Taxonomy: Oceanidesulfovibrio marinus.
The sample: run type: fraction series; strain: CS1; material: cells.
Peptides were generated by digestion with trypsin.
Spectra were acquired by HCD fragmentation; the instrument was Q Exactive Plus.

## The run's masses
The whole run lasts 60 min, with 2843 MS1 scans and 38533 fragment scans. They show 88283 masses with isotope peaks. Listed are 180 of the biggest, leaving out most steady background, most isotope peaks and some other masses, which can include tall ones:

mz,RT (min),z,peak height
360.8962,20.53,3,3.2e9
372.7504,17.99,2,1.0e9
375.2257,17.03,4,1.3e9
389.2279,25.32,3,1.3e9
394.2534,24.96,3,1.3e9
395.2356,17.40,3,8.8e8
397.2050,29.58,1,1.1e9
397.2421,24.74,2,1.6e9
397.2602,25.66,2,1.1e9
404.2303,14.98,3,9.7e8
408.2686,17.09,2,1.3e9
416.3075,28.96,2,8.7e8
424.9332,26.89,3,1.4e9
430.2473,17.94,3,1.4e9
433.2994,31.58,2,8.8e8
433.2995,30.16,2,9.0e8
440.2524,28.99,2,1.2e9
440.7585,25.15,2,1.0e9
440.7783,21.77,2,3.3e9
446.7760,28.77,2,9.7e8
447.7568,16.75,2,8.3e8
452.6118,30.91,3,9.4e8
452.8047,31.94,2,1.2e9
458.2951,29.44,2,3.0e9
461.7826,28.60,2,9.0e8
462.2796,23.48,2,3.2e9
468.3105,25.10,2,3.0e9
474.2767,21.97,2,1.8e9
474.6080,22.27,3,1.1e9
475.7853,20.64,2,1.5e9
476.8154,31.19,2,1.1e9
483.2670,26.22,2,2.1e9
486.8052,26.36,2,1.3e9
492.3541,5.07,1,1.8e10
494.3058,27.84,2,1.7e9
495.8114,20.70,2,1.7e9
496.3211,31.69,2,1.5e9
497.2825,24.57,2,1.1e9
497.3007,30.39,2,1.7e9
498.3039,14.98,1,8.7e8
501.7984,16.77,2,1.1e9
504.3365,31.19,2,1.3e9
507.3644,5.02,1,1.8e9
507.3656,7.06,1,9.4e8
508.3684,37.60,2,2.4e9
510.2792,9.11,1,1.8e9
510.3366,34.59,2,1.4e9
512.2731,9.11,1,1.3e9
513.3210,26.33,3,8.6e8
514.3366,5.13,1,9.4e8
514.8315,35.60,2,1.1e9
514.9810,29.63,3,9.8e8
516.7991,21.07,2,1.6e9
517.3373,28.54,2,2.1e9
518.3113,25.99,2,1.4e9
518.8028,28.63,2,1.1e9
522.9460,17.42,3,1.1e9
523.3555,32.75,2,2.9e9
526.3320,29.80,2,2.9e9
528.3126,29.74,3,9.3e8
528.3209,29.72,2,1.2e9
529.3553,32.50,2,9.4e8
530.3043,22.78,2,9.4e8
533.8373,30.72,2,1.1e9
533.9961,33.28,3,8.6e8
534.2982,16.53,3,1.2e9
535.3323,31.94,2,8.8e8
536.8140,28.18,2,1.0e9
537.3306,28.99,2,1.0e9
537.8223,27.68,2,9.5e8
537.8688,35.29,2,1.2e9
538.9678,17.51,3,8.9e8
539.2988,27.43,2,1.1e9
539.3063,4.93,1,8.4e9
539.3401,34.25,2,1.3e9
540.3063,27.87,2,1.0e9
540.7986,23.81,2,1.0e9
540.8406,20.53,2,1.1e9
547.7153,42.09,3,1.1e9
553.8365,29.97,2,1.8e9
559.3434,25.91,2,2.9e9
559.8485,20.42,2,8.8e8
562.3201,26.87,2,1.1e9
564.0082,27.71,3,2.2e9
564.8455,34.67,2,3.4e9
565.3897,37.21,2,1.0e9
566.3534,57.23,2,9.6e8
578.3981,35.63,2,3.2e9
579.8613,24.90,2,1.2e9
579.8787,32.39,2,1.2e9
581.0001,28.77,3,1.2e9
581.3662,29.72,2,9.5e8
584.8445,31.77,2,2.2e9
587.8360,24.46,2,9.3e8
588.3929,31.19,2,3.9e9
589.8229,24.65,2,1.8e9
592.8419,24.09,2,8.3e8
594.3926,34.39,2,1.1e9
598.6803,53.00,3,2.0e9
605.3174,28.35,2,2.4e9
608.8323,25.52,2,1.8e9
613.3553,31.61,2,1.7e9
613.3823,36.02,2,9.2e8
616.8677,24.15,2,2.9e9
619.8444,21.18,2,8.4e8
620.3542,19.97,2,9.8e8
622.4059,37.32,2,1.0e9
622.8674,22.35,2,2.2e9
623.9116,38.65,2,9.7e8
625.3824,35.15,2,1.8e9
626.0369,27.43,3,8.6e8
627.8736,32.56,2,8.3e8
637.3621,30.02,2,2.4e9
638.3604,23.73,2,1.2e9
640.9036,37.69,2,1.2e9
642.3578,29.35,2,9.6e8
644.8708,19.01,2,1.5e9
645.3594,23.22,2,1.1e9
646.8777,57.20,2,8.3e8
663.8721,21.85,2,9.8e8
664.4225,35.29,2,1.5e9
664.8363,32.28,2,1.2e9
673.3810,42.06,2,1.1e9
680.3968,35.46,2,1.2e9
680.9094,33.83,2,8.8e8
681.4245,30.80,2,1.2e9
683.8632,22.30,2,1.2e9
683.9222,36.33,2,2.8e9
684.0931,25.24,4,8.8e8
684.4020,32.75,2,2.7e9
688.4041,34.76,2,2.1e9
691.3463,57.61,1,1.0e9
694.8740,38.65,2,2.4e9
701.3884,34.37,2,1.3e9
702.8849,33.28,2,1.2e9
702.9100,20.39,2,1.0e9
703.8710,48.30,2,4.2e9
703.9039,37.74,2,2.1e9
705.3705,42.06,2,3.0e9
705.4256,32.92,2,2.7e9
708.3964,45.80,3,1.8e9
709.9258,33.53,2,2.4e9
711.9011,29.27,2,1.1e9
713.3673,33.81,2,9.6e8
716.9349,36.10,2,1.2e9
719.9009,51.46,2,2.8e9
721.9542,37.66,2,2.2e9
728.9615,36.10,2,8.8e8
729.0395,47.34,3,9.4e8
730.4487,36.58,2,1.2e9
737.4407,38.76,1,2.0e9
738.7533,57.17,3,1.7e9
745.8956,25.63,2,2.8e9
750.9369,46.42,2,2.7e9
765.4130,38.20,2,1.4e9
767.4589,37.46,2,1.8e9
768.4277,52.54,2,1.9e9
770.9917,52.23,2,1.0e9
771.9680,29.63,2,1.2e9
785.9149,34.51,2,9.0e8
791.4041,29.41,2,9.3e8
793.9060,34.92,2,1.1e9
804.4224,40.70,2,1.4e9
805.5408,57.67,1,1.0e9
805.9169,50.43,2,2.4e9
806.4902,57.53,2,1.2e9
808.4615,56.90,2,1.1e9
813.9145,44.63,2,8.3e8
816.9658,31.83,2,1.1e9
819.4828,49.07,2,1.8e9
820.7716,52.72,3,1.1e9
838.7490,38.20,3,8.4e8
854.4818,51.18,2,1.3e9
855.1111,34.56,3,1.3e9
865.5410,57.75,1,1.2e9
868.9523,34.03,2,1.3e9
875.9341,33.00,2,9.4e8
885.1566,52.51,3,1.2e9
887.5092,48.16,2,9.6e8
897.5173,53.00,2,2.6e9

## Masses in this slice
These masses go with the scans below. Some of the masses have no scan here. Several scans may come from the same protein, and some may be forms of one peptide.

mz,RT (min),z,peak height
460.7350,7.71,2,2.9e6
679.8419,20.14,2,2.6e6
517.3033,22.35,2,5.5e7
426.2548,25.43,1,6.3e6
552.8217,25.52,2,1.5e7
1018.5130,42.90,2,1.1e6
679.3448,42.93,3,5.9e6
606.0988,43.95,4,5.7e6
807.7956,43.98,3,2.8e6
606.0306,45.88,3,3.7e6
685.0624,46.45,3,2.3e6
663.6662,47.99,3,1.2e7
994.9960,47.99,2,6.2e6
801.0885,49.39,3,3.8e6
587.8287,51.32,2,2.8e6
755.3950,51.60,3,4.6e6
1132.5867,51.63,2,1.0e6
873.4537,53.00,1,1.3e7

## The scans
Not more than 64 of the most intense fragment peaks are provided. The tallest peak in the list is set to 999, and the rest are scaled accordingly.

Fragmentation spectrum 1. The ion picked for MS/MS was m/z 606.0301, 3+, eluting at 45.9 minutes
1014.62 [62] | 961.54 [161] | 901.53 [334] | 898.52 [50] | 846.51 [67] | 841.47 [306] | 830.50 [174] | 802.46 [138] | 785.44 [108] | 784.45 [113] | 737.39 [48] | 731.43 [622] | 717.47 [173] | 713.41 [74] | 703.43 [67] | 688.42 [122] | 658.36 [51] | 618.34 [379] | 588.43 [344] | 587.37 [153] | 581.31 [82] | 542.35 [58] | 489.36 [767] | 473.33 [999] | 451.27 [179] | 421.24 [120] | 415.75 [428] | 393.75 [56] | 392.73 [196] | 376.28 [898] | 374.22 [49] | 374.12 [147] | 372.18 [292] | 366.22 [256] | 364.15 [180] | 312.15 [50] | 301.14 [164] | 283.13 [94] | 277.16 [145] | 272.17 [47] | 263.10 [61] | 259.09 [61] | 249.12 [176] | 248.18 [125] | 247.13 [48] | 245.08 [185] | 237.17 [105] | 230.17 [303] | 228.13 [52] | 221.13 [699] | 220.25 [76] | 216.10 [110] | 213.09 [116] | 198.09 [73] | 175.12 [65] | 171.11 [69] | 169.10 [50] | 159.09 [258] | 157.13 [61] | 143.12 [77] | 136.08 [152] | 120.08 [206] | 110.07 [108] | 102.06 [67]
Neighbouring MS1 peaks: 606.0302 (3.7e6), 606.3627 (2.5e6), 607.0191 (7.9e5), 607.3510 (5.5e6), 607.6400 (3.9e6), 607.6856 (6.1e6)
Explained peaks: y1 at 376.28 | y2 at 473.33 | y2^2+ at 237.17 | y3 at 587.37 | y4 at 688.42 | y5 at 802.46 | b2 at 374.22 | b4 at 618.34 | b5 at 731.43 | b6 at 830.50 | b7 at 901.53 | b8 at 1014.62 | y5-H2O at 784.45 | y5-NH3 at 785.44 | y5-H2O^2+ at 392.73 | y6-NH3 at 898.52 | b5-H2O at 713.41 | a5 at 703.43 | immonium F at 120.08 | intact tag at 230.17
Shortlist:
1) (tmt)-GSPFIVAINTNPK(tmt) (99%)
From: Electron transfer flavoprotein subunit alpha/FixB family protein (DQK91_07990, A0A6P1ZL95)

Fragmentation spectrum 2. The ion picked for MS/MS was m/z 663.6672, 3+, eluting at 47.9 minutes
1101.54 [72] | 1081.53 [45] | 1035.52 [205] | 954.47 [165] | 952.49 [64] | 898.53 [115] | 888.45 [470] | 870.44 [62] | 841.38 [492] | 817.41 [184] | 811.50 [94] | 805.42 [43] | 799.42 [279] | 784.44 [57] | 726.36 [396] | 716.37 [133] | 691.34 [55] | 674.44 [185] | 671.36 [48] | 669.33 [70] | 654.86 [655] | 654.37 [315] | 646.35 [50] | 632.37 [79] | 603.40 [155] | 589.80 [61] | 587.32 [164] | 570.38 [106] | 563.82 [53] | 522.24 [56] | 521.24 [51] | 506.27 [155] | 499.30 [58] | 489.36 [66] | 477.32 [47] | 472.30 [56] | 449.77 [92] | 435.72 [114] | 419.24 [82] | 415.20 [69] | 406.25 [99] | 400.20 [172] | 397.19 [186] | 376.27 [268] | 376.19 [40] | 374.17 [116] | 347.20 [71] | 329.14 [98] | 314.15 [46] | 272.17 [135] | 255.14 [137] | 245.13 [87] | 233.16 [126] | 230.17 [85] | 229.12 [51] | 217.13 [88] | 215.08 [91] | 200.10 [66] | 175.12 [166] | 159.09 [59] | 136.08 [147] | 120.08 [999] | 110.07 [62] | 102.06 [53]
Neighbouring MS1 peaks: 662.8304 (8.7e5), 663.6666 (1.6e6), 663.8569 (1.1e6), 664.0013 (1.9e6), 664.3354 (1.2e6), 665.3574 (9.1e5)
Explained peaks: y1 at 175.12 | y2 at 272.17 | y3 at 419.24 | y4 at 506.27 | y5 at 669.33 | y6 at 726.36 | y7 at 841.38 | y8 at 954.47 | y9 at 1101.54 | b2 at 472.30 | b3 at 587.32 | b4 at 716.37 | b5 at 817.41 | b6 at 888.45 | b7 at 1035.52 | y2-NH3 at 255.14 | y4-NH3^2+ at 245.13 | b6-H2O at 870.44 | internal-ID at 229.12 | internal-FID at 376.19 | immonium E at 102.06 | immonium F at 120.08 | immonium Y at 136.08 | intact tag at 230.17
Shortlist:
1) (tmt)-EIDETAFIDGYSFPR (99%)
From: Carbohydrate ABC transporter permease (DQK91_16820, A0A6P1ZD06)

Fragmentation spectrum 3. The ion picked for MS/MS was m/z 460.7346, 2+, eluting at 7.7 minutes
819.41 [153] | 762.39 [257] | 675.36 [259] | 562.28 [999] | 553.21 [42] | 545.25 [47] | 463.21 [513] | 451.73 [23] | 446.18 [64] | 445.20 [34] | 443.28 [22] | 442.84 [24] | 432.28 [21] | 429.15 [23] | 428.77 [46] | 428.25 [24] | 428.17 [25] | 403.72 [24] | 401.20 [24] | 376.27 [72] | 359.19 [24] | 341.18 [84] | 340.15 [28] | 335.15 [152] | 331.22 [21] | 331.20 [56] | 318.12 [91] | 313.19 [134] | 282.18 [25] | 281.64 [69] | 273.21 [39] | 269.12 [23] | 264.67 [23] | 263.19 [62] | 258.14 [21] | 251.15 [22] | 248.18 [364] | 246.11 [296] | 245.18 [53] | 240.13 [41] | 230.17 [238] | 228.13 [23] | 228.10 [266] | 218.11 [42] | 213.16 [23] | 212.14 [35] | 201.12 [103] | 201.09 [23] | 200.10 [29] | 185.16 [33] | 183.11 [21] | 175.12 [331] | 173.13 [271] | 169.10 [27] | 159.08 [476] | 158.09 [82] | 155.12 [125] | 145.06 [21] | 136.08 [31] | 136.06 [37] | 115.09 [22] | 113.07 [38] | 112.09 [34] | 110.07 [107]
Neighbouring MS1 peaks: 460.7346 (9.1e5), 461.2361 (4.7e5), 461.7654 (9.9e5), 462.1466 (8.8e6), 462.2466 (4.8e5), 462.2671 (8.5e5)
Explained peaks: y1 at 175.12 | y2 at 335.15 | y3 at 463.21 | y4 at 562.28 | y4^2+ at 281.64 | y5 at 675.36 | y6 at 762.39 | y7 at 819.41 | b2 at 159.08 | b3 at 246.11 | b4 at 359.19 | y1-NH3 at 158.09 | y2-NH3 at 318.12 | y3-H2O at 445.20 | y3-NH3 at 446.18 | y4-NH3 at 545.25 | y7-H2O^2+ at 401.20 | b3-H2O at 228.10 | b4-H2O at 341.18 | a3 at 218.11 | a4 at 331.20 | p-H2O^2+ at 451.73 | internal-GS at 145.06 | internal-SI-CO at 173.13 | internal-SI-H2O at 183.11 | internal-IV-CO at 185.16 | internal-SI at 201.12 | internal-IV at 213.16 | internal-VQ at 228.13 | internal-GSI-H2O at 240.13 | internal-GSI at 258.14 | internal-SIVQ at 428.25 | immonium R-NH3 at 112.09
Shortlist:
1) TGSIVQC(cam)R (99%)
From: 3-isopropylmalate dehydratase large subunit (leuC, A0A6P1ZH56)

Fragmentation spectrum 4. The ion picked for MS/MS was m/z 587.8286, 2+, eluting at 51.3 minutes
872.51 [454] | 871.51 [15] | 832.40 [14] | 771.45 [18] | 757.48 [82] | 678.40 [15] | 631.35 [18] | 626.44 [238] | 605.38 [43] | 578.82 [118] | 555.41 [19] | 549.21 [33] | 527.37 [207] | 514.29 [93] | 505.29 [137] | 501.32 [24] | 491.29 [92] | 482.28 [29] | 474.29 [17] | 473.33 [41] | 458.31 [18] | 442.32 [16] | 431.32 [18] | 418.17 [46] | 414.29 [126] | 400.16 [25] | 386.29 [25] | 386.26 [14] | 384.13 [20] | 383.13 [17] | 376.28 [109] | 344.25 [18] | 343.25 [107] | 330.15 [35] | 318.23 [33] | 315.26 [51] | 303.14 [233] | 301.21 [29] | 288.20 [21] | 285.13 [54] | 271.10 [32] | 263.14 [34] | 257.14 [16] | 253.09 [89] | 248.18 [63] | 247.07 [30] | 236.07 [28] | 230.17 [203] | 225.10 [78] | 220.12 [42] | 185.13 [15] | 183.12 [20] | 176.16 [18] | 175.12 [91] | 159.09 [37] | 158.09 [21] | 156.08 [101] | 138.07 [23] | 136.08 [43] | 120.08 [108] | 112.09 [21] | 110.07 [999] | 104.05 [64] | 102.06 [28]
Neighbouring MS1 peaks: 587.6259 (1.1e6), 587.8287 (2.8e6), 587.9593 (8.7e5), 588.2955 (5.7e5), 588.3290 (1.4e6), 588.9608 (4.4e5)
Explained peaks: y2 at 303.14 | y3 at 418.17 | y4 at 549.21 | y7 at 832.40 | b1 at 343.25 | b2 at 414.29 | b3 at 527.37 | b4 at 626.44 | b5 at 757.48 | b6 at 872.51 | b7^2+ at 505.29 | y2-H2O at 285.13 | y3-H2O at 400.16 | a1 at 315.26 | a2 at 386.29 | p-H2O^2+ at 578.82 | internal-AL at 185.13 | internal-DH-CO at 225.10 | internal-MD at 247.07 | internal-DH at 253.09 | internal-MDH at 384.13 | immonium M at 104.05 | immonium H at 110.07 | immonium F at 120.08 | intact tag at 230.17
Shortlist:
1) (tmt)-IALVMDHF (99%)
From: 3-isopropylmalate dehydratase large subunit (leuC, A0A6P1ZH56)

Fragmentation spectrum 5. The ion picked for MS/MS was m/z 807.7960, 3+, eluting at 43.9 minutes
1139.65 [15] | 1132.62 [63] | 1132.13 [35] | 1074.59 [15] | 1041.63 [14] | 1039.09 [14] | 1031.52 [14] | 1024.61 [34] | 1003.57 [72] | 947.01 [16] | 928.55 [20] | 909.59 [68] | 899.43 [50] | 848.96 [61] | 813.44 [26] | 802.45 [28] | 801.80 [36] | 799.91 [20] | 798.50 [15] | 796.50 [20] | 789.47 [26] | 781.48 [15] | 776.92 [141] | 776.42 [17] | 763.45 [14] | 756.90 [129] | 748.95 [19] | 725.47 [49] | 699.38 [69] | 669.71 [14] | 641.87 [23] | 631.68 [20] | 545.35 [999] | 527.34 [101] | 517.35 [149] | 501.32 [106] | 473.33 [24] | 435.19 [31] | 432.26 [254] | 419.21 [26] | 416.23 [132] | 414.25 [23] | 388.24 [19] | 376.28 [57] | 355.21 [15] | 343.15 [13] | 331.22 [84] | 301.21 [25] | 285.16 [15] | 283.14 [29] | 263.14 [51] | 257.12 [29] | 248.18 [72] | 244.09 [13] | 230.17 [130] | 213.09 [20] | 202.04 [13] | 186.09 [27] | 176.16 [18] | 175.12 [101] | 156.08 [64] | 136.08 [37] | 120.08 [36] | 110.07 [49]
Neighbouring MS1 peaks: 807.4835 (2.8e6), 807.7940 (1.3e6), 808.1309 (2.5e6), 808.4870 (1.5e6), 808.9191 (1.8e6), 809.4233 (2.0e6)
Explained peaks: y1 at 175.12 | y7 at 725.47 | y8 at 796.50 | y9 at 909.59 | y10 at 1024.61 | y11 at 1139.65 | y12^2+ at 748.95 | b1 at 301.21 | b2 at 416.23 | b7^2+ at 641.87 | b8^2+ at 699.38 | b9^2+ at 756.90 | b10^2+ at 813.44 | b11^2+ at 848.96 | b13^2+ at 947.01 | b16^2+ at 1074.59 | a2 at 388.24 | p-H2O^3+ at 801.80 | immonium H at 110.07 | intact tag at 230.17
Shortlist:
1) (tmt)-ADHC(cam)IVK(tmt)DDLAPVLAAVR (99%)
From: Flavodoxin family protein (E8L03_05285, A0ABX6NCP4)

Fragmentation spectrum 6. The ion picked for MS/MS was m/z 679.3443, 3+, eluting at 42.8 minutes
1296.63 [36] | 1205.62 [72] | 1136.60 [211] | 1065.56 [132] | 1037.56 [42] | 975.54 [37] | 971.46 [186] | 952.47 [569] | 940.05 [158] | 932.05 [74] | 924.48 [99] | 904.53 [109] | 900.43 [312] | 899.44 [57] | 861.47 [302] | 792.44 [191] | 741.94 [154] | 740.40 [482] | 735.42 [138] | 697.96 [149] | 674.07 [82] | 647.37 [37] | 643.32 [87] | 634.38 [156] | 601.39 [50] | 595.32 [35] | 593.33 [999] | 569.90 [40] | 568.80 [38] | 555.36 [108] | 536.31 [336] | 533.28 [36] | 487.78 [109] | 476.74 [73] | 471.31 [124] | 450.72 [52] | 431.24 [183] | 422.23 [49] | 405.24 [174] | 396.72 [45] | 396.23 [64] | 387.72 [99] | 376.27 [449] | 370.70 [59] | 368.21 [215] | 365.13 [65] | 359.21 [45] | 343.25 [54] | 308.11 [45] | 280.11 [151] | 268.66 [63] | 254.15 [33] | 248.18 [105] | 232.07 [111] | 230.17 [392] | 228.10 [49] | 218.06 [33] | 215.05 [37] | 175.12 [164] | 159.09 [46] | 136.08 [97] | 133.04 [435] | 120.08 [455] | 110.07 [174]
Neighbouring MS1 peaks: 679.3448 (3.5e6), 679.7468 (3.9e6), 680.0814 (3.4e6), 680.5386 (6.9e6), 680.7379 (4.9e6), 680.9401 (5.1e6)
Explained peaks: y1 at 376.27 | y2 at 536.31 | y2^2+ at 268.66 | y3 at 593.33 | y4 at 740.40 | y4^2+ at 370.70 | y5 at 900.43 | y5^2+ at 450.72 | y6 at 971.46 | b1 at 343.25 | b2 at 471.31 | b3 at 634.38 | b4 at 735.42 | b5 at 792.44 | b6 at 952.47 | b7 at 1065.56 | b8 at 1136.60 | b9 at 1296.63 | a6 at 924.48 | a7 at 1037.56 | internal-GC(cam) at 218.06 | internal-AC(cam) at 232.07 | internal-C(cam)F-CO at 280.11 | internal-C(cam)F at 308.11 | internal-C(cam)FG at 365.13 | immonium F at 120.08 | immonium C(cam) at 133.04 | immonium Y at 136.08 | intact tag at 230.17
Shortlist:
1) (tmt)-LQYTGC(cam)IAC(cam)FGC(cam)K(tmt) (99%)
From: Flavodoxin family protein (E8L03_05285, A0ABX6NCP4)

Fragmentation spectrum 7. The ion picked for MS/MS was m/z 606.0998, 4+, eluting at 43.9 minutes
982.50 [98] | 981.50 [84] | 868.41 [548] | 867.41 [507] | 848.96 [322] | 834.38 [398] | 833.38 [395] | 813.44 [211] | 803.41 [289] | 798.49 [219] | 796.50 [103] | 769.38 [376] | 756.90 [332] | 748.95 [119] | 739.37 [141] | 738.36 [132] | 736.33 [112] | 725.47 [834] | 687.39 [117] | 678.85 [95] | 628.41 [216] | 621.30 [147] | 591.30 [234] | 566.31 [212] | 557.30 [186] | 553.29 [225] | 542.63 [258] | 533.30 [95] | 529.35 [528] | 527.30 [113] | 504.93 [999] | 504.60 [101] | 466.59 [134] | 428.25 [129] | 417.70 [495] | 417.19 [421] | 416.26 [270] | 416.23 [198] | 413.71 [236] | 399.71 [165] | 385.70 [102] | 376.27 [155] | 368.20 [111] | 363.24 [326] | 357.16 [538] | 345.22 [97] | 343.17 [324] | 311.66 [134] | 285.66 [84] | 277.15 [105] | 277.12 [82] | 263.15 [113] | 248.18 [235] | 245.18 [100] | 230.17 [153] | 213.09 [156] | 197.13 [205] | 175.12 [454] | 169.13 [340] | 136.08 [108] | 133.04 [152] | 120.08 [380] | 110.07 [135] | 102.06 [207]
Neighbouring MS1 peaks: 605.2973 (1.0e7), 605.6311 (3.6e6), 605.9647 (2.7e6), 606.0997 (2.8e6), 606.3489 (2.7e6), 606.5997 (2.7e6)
Same neutral mass as scan 5, at another charge and at about the same time. Shared peaks include scan 5's b2, b9^2+, b10^2+, b11^2+, y1, y7, y8 and y12^2+.
Explained peaks: y1 at 175.12 | y3 at 345.22 | y4 at 416.26 | y5 at 529.35 | y6 at 628.41 | y7 at 725.47 | y7^2+ at 363.24 | y8 at 796.50 | y12^2+ at 748.95 | y13^2+ at 798.49 | b2 at 416.23 | b3 at 553.29 | b3^2+ at 277.15 | b4^2+ at 357.16 | b5^2+ at 413.71 | b7^3+ at 428.25 | b8^3+ at 466.59 | b9^2+ at 756.90 | b9^3+ at 504.93 | b10^2+ at 813.44 | b10^3+ at 542.63 | b11^2+ at 848.96 | b11^3+ at 566.31 | internal-PV-CO at 169.13 | internal-PV at 197.13 | internal-VK(tmt)DD at 687.39 | immonium H at 110.07 | immonium C(cam) at 133.04 | intact tag at 230.17
Shortlist:
1) (tmt)-ADHC(cam)IVK(tmt)DDLAPVLAAVR (99%)
From: Flavodoxin family protein (E8L03_05285, A0ABX6NCP4)
Looks chimeric with: (tmt)-M(ox)VDFEIPDAM(ox)LDR (3+), giving b3 at 591.30 | y5 at 621.30 | y6 at 736.33 | b4 at 738.36 | y7 at 833.38 | b5 at 867.41

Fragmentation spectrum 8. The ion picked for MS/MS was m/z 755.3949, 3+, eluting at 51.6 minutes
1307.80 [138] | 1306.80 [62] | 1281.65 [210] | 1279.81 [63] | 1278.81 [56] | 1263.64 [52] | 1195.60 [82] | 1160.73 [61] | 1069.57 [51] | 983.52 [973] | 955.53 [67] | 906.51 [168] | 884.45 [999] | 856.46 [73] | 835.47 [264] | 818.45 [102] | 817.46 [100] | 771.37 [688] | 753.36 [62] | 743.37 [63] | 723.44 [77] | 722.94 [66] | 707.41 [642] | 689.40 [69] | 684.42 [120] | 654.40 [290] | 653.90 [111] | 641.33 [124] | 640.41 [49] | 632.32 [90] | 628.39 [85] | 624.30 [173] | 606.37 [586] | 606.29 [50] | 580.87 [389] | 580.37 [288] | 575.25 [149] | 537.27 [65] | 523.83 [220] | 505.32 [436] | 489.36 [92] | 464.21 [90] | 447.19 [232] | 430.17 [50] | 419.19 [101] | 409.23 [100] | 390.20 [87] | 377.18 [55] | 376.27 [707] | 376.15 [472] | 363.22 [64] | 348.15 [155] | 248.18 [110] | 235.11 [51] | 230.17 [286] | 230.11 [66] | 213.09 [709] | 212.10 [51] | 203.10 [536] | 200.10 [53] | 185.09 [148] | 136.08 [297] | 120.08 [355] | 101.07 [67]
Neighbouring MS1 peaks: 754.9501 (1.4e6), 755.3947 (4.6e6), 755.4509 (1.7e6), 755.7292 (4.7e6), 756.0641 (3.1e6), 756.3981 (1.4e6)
Explained peaks: y1 at 376.27 | y2 at 505.32 | y3 at 606.37 | y4 at 707.41 | y5 at 835.47 | y6 at 906.51 | y7 at 1069.57 | y9 at 1281.65 | y9^2+ at 641.33 | b1 at 390.20 | b2 at 537.27 | b3 at 624.30 | b4 at 771.37 | b5 at 884.45 | b6 at 983.52 | b8 at 1195.60 | y4-H2O at 689.40 | y5-H2O at 817.46 | y5-NH3 at 818.45 | y5-H2O^2+ at 409.23 | y9-H2O at 1263.64 | y9-H2O^2+ at 632.32 | b3-H2O at 606.29 | b4-H2O at 753.36 | a4 at 743.37 | a5 at 856.46 | a6 at 955.53 | internal-PD-CO at 185.09 | internal-AQ at 200.10 | internal-TT at 203.10 | internal-QT-H2O at 212.10 | internal-PD at 213.09 | internal-QT at 230.11 | internal-FS at 235.11 | internal-PDY at 376.15 | internal-PDYA at 447.19 | internal-YAQT at 464.21 | internal-PDYAQ at 575.25 | immonium Q at 101.07 | immonium F at 120.08 | immonium Y at 136.08 | intact tag at 230.17
Shortlist:
1) (tmt)-C(cam)FSFLVPDYAQTTEK(tmt) (99%)
From: Flavodoxin family protein (E8L03_05285, A0ABX6NCP4)

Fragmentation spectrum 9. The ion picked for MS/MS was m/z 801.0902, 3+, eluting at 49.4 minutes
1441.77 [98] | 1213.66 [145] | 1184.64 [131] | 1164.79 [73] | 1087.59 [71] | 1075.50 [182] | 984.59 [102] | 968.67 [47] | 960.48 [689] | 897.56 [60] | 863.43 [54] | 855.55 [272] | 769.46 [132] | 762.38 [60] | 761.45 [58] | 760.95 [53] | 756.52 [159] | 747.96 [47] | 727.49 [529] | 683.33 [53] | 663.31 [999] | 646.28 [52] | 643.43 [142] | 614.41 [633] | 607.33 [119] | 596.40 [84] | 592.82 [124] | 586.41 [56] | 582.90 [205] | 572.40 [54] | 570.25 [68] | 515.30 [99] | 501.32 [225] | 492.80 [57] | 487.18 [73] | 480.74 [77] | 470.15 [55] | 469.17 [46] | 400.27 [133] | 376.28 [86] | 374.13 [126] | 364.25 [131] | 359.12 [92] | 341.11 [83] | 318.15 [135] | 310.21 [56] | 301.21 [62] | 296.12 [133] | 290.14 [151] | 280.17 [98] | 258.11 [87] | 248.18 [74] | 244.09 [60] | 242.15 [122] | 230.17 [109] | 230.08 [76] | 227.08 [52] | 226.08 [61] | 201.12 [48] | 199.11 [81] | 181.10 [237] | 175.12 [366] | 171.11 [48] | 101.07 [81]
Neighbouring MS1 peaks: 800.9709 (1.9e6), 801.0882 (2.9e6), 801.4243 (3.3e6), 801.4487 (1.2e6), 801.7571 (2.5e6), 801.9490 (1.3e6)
Explained peaks: y1 at 175.12 | y2 at 290.14 | y5 at 663.31 | y6 at 762.38 | y7 at 863.43 | y8 at 960.48 | y8^2+ at 480.74 | y9 at 1075.50 | b1 at 301.21 | b2 at 400.27 | b3 at 501.32 | b4 at 614.41 | b5 at 727.49 | b6 at 855.55 | b7 at 984.59 | b9 at 1213.66 | b11 at 1441.77 | y5-NH3 at 646.28 | b4-H2O at 596.40 | a4 at 586.41 | internal-PT-CO at 171.11 | internal-PT-H2O at 181.10 | internal-PT at 199.11 | internal-VT at 201.12 | internal-EN-H2O at 226.08 | internal-ND at 230.08 | internal-LQ at 242.15 | internal-EN at 244.09 | internal-QE at 258.11 | internal-END-H2O at 341.11 | internal-END at 359.12 | internal-QEND at 487.18 | immonium Q at 101.07 | intact tag at 230.17
Shortlist:
1) (tmt)-AVTILQENDIDPTVPFEDR (99%)
From: C_GCAxxG_C_C family protein (DQK91_11370, A0A6P1ZJP5)

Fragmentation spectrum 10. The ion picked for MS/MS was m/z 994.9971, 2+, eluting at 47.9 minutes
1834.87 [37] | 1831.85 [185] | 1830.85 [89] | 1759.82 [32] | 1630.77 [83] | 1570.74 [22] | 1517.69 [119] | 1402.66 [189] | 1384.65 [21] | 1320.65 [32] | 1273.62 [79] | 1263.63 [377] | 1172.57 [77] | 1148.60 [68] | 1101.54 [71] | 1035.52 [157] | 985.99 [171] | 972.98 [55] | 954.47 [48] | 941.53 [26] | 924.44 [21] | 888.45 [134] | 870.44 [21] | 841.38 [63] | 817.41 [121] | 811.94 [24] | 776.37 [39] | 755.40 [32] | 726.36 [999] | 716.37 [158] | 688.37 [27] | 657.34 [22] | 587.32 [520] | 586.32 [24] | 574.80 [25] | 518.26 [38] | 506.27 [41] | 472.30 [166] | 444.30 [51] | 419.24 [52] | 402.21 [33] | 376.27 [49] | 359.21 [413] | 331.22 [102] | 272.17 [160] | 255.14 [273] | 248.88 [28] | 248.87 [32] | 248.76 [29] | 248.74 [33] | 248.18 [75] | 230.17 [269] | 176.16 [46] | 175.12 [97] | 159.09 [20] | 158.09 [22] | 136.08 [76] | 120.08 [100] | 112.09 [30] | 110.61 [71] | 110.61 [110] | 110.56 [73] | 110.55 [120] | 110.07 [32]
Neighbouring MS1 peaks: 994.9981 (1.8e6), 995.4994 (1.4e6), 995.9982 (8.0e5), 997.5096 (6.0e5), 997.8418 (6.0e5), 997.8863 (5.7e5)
Same neutral mass as scan 2, in a different charge state and at about the same time. Recurring here: scan 2's y1, y2, y3, y4, y6, y7, y8 and y9.
Explained peaks: y1 at 175.12 | y2 at 272.17 | y3 at 419.24 | y4 at 506.27 | y6 at 726.36 | y7 at 841.38 | y8 at 954.47 | y9 at 1101.54 | y10 at 1172.57 | y11 at 1273.62 | y12 at 1402.66 | y13 at 1517.69 | y14 at 1630.77 | b1 at 359.21 | b2 at 472.30 | b3 at 587.32 | b4 at 716.37 | b5 at 817.41 | b6 at 888.45 | b7 at 1035.52 | b8 at 1148.60 | b9 at 1263.63 | b10 at 1320.65 | b12 at 1570.74 | y1-NH3 at 158.09 | y2-NH3 at 255.14 | y3-NH3 at 402.21 | y12-H2O at 1384.65 | b6-H2O at 870.44 | a1 at 331.22 | a2 at 444.30 | a4 at 688.37 | p-H2O^2+ at 985.99 | immonium R-NH3 at 112.09 | immonium F at 120.08 | immonium Y at 136.08 | intact tag at 230.17
Shortlist:
1) (tmt)-EIDETAFIDGYSFPR (99%)
From: Carbohydrate ABC transporter permease (DQK91_16820, A0A6P1ZD06)

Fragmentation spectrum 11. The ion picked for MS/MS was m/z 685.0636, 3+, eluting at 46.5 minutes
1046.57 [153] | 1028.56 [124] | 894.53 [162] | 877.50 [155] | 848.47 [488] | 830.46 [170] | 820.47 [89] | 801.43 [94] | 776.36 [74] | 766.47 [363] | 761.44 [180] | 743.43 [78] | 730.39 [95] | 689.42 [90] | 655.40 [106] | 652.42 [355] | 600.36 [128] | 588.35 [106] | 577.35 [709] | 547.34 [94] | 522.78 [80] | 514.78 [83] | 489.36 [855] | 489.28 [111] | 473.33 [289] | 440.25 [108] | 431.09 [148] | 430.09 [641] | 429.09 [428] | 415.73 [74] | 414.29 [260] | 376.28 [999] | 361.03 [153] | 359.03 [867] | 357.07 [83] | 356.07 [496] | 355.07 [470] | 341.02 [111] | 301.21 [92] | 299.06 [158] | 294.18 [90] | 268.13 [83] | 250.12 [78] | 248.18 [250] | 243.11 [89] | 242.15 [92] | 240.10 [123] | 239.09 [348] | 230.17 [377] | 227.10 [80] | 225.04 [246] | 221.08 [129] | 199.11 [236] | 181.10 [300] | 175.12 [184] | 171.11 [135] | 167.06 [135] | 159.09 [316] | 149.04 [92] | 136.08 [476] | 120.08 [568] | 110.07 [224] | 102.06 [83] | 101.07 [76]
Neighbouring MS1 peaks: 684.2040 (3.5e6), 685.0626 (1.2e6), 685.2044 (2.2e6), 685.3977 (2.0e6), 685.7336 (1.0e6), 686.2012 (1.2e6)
Explained peaks: y1 at 376.28 | y2 at 489.36 | y3 at 652.42 | y4 at 766.47 | y5 at 894.53 | b1 at 301.21 | b2 at 414.29 | b3 at 577.35 | b5 at 761.44 | b6 at 848.47 | b8 at 1046.57 | y5-NH3 at 877.50 | b5-H2O at 743.43 | b6-H2O at 830.46 | b8-H2O at 1028.56 | a6 at 820.47 | internal-PTLQ at 440.25 | immonium Q at 101.07 | immonium Y at 136.08 | intact tag at 230.17
Shortlist:
1) (tmt)-ALYPSSPTLQNYLK(tmt) (99%)
From: Carbohydrate ABC transporter permease (DQK91_16820, A0A6P1ZD06)

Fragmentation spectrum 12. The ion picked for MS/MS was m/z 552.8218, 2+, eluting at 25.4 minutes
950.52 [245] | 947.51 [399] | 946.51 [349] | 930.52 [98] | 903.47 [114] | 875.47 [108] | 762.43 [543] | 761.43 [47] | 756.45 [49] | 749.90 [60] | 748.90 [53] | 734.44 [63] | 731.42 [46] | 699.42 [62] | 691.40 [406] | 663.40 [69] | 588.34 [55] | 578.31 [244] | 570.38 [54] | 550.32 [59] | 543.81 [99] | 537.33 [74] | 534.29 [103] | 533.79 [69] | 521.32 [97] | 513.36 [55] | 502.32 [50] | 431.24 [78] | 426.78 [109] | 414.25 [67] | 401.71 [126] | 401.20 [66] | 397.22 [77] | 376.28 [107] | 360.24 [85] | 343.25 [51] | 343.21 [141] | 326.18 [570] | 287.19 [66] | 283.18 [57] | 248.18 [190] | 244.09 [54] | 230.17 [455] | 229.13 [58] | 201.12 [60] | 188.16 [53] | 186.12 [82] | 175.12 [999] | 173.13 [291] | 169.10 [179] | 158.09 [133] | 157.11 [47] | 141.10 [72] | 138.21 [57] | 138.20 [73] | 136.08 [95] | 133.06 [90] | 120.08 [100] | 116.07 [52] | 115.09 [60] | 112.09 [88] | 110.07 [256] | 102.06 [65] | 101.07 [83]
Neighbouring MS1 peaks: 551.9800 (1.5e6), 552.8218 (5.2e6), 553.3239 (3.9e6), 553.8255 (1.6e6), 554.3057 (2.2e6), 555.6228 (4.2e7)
Explained peaks: y1 at 175.12 | y3 at 343.21 | y4 at 414.25 | y7 at 761.43 | b1 at 287.19 | b3 at 431.24 | b4 at 578.31 | b5 at 691.40 | b6 at 762.43 | b8 at 930.52 | y1-H2O at 157.11 | y1-NH3 at 158.09 | y2-NH3 at 229.13 | y3-NH3 at 326.18 | y4-NH3 at 397.22 | a4 at 550.32 | a5 at 663.40 | a6 at 734.44 | p-H2O^2+ at 543.81 | internal-AP-CO at 141.10 | internal-AP at 169.10 | immonium R-NH3 at 112.09 | immonium F at 120.08 | intact tag at 230.17
Shortlist:
1) (tmt)-GGSFLAPAR (99%)
From: Formylglycine-generating enzyme family protein (DQK91_00645, A0A6P1ZPN7)

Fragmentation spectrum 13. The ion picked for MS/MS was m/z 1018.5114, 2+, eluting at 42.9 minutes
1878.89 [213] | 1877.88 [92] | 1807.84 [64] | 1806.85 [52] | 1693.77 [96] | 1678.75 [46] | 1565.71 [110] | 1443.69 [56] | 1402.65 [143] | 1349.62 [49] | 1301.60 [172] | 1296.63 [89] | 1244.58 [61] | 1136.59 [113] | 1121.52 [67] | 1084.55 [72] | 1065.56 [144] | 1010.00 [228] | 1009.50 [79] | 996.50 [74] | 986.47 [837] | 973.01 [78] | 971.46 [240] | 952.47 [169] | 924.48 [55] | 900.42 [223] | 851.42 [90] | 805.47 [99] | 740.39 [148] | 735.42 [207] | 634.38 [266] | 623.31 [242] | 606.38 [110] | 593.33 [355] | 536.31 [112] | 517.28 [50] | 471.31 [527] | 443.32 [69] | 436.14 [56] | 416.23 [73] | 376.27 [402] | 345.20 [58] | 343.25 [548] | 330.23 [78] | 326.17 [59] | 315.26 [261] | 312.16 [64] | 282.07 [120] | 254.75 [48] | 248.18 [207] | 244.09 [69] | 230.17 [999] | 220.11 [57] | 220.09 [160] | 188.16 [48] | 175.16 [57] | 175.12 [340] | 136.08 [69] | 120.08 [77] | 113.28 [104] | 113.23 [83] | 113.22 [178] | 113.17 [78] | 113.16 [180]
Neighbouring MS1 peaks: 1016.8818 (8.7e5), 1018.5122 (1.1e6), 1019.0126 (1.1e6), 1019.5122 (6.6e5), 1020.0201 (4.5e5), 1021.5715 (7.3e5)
The same neutral mass as scan 6, at another charge and at about the same time. Recurring here: that scan's b8, b9, y1, y2, y3, y4, y5 and y6.
Explained peaks: y1 at 376.27 | y2 at 536.31 | y3 at 593.33 | y4 at 740.39 | y5 at 900.42 | y6 at 971.46 | y7 at 1084.55 | y8 at 1244.58 | y9 at 1301.60 | y10 at 1402.65 | y11 at 1565.71 | y12 at 1693.77 | b1 at 343.25 | b2 at 471.31 | b3 at 634.38 | b4 at 735.42 | b6 at 952.47 | b7 at 1065.56 | b8 at 1136.59 | b9 at 1296.63 | b10 at 1443.69 | a1 at 315.26 | a2 at 443.32 | a3 at 606.38 | a6 at 924.48 | p-H2O^2+ at 1009.50 | p-NH3^2+ at 1010.00 | immonium F at 120.08 | immonium Y at 136.08 | intact tag at 230.17
Shortlist:
1) (tmt)-LQYTGC(cam)IAC(cam)FGC(cam)K(tmt) (99%)
From: Flavodoxin family protein (E8L03_05285, A0ABX6NCP4)

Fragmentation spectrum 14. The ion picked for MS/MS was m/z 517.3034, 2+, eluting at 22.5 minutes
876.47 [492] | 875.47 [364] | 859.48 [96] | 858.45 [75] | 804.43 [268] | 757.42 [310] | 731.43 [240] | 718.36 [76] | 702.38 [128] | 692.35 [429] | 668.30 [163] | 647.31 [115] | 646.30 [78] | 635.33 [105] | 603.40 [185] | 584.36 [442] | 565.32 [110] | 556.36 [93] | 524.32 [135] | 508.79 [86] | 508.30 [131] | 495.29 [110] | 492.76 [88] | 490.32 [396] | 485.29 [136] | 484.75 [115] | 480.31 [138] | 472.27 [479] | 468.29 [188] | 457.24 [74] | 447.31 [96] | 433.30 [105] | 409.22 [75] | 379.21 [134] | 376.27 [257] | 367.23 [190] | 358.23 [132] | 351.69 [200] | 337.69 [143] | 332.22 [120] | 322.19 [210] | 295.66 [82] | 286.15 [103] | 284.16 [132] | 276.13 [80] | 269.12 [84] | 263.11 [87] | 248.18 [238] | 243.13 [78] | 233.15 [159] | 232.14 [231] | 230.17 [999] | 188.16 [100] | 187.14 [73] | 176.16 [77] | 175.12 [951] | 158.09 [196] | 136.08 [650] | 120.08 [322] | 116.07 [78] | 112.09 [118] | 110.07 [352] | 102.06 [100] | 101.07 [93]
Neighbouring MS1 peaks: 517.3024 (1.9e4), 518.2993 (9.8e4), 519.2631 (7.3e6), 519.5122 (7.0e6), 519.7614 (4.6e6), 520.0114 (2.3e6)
Explained peaks: no ion series assigned
Shortlist: unknown

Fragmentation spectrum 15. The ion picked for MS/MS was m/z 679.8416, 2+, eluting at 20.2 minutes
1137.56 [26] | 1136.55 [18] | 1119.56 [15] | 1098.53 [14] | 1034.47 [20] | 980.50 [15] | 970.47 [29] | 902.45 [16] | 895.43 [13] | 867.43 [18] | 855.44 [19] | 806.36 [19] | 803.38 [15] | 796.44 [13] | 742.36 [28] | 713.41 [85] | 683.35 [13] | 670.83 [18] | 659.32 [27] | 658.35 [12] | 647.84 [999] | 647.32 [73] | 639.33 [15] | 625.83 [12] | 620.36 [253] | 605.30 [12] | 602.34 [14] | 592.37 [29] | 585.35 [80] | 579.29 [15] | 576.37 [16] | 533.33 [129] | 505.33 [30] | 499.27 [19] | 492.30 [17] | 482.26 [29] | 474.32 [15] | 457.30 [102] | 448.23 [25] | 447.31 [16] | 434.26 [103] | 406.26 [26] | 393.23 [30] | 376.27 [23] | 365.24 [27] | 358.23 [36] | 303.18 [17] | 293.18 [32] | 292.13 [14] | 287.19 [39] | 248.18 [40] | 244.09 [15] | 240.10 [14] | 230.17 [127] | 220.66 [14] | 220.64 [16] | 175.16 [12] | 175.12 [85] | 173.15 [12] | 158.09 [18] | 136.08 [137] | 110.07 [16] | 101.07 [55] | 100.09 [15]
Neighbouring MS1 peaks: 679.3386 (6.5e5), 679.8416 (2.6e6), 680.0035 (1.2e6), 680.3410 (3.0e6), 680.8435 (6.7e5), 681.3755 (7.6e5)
Explained peaks: y1 at 175.12 | b1 at 393.23 | b2 at 492.30 | b5 at 867.43 | b6 at 980.50 | y1-NH3 at 158.09 | y7-CH4SO at 803.38 | y8-CH4SO at 902.45 | a1 at 365.24 | p-CH4SO^2+ at 647.84 | p-H2O^2+ at 670.83 | immonium Q at 101.07 | immonium Y at 136.08 | intact tag at 230.17
Shortlist:
1) (tmt)-YVSC(cam)QLGM(ox)R (70%)
From: Formylglycine-generating enzyme family protein (DQK91_00645, A0A6P1ZPN7), if the peptide is right
Looks chimeric with: (tmt)-GAVQQYQDIM(ox)NNQQR (3+), giving y2 at 303.18 | b2 at 358.23 | b3 at 457.30 | b4 at 585.35 | y5 at 659.32 | b5 at 713.41 | y6 at 806.36 | y8 at 1034.47 | b8 at 1119.56

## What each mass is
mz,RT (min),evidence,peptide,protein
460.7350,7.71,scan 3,TGSIVQC(cam)R,leuC
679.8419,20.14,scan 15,(tmt)-YVSC(cam)QLGM(ox)R (uncertain),"Formylglycine-generating enzyme family protein (A0A6P1ZPN7), if the peptide is right"
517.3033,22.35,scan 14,not assigned,-
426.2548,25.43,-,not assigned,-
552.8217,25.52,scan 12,(tmt)-GGSFLAPAR,Formylglycine-generating enzyme family protein (A0A6P1ZPN7)
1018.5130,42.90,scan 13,(tmt)-LQYTGC(cam)IAC(cam)FGC(cam)K(tmt),Flavodoxin family protein (A0ABX6NCP4)
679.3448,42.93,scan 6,(tmt)-LQYTGC(cam)IAC(cam)FGC(cam)K(tmt),Flavodoxin family protein (A0ABX6NCP4)
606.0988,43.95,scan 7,(tmt)-ADHC(cam)IVK(tmt)DDLAPVLAAVR,Flavodoxin family protein (A0ABX6NCP4)
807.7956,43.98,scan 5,(tmt)-ADHC(cam)IVK(tmt)DDLAPVLAAVR,Flavodoxin family protein (A0ABX6NCP4)
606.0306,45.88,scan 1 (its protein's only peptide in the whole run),(tmt)-GSPFIVAINTNPK(tmt),Electron transfer flavoprotein subunit alpha/FixB family protein (A0A6P1ZL95) (rests on one peptide)
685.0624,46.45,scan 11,(tmt)-ALYPSSPTLQNYLK(tmt),Carbohydrate ABC transporter permease (A0A6P1ZD06)
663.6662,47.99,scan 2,(tmt)-EIDETAFIDGYSFPR,Carbohydrate ABC transporter permease (A0A6P1ZD06)
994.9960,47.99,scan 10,(tmt)-EIDETAFIDGYSFPR,Carbohydrate ABC transporter permease (A0A6P1ZD06)
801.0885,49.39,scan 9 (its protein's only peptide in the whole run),(tmt)-AVTILQENDIDPTVPFEDR,C_GCAxxG_C_C family protein (A0A6P1ZJP5) (rests on one peptide)
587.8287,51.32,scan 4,(tmt)-IALVMDHF,leuC
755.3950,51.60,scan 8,(tmt)-C(cam)FSFLVPDYAQTTEK(tmt),Flavodoxin family protein (A0ABX6NCP4)
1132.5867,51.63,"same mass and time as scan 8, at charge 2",(tmt)-C(cam)FSFLVPDYAQTTEK(tmt),Flavodoxin family protein (A0ABX6NCP4)
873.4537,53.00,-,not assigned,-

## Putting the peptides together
- Scans 2, 10 and 11: 2 peptides of Carbohydrate ABC transporter permease (DQK91_16820, A0A6P1ZD06). These scans cover residues 40-53 and 161-175 of its 267 residues.
- Scans 3 and 4: 2 peptides of 3-isopropylmalate dehydratase large subunit (leuC, A0A6P1ZH56). These scans cover residues 21-28 and 60-67 of its 419 residues.
- Scans 5, 6, 7, 8 and 13: 3 peptides of Flavodoxin family protein (E8L03_05285, A0ABX6NCP4). These scans cover residues 42-54, 57-74 and 101-115 of its 191 residues.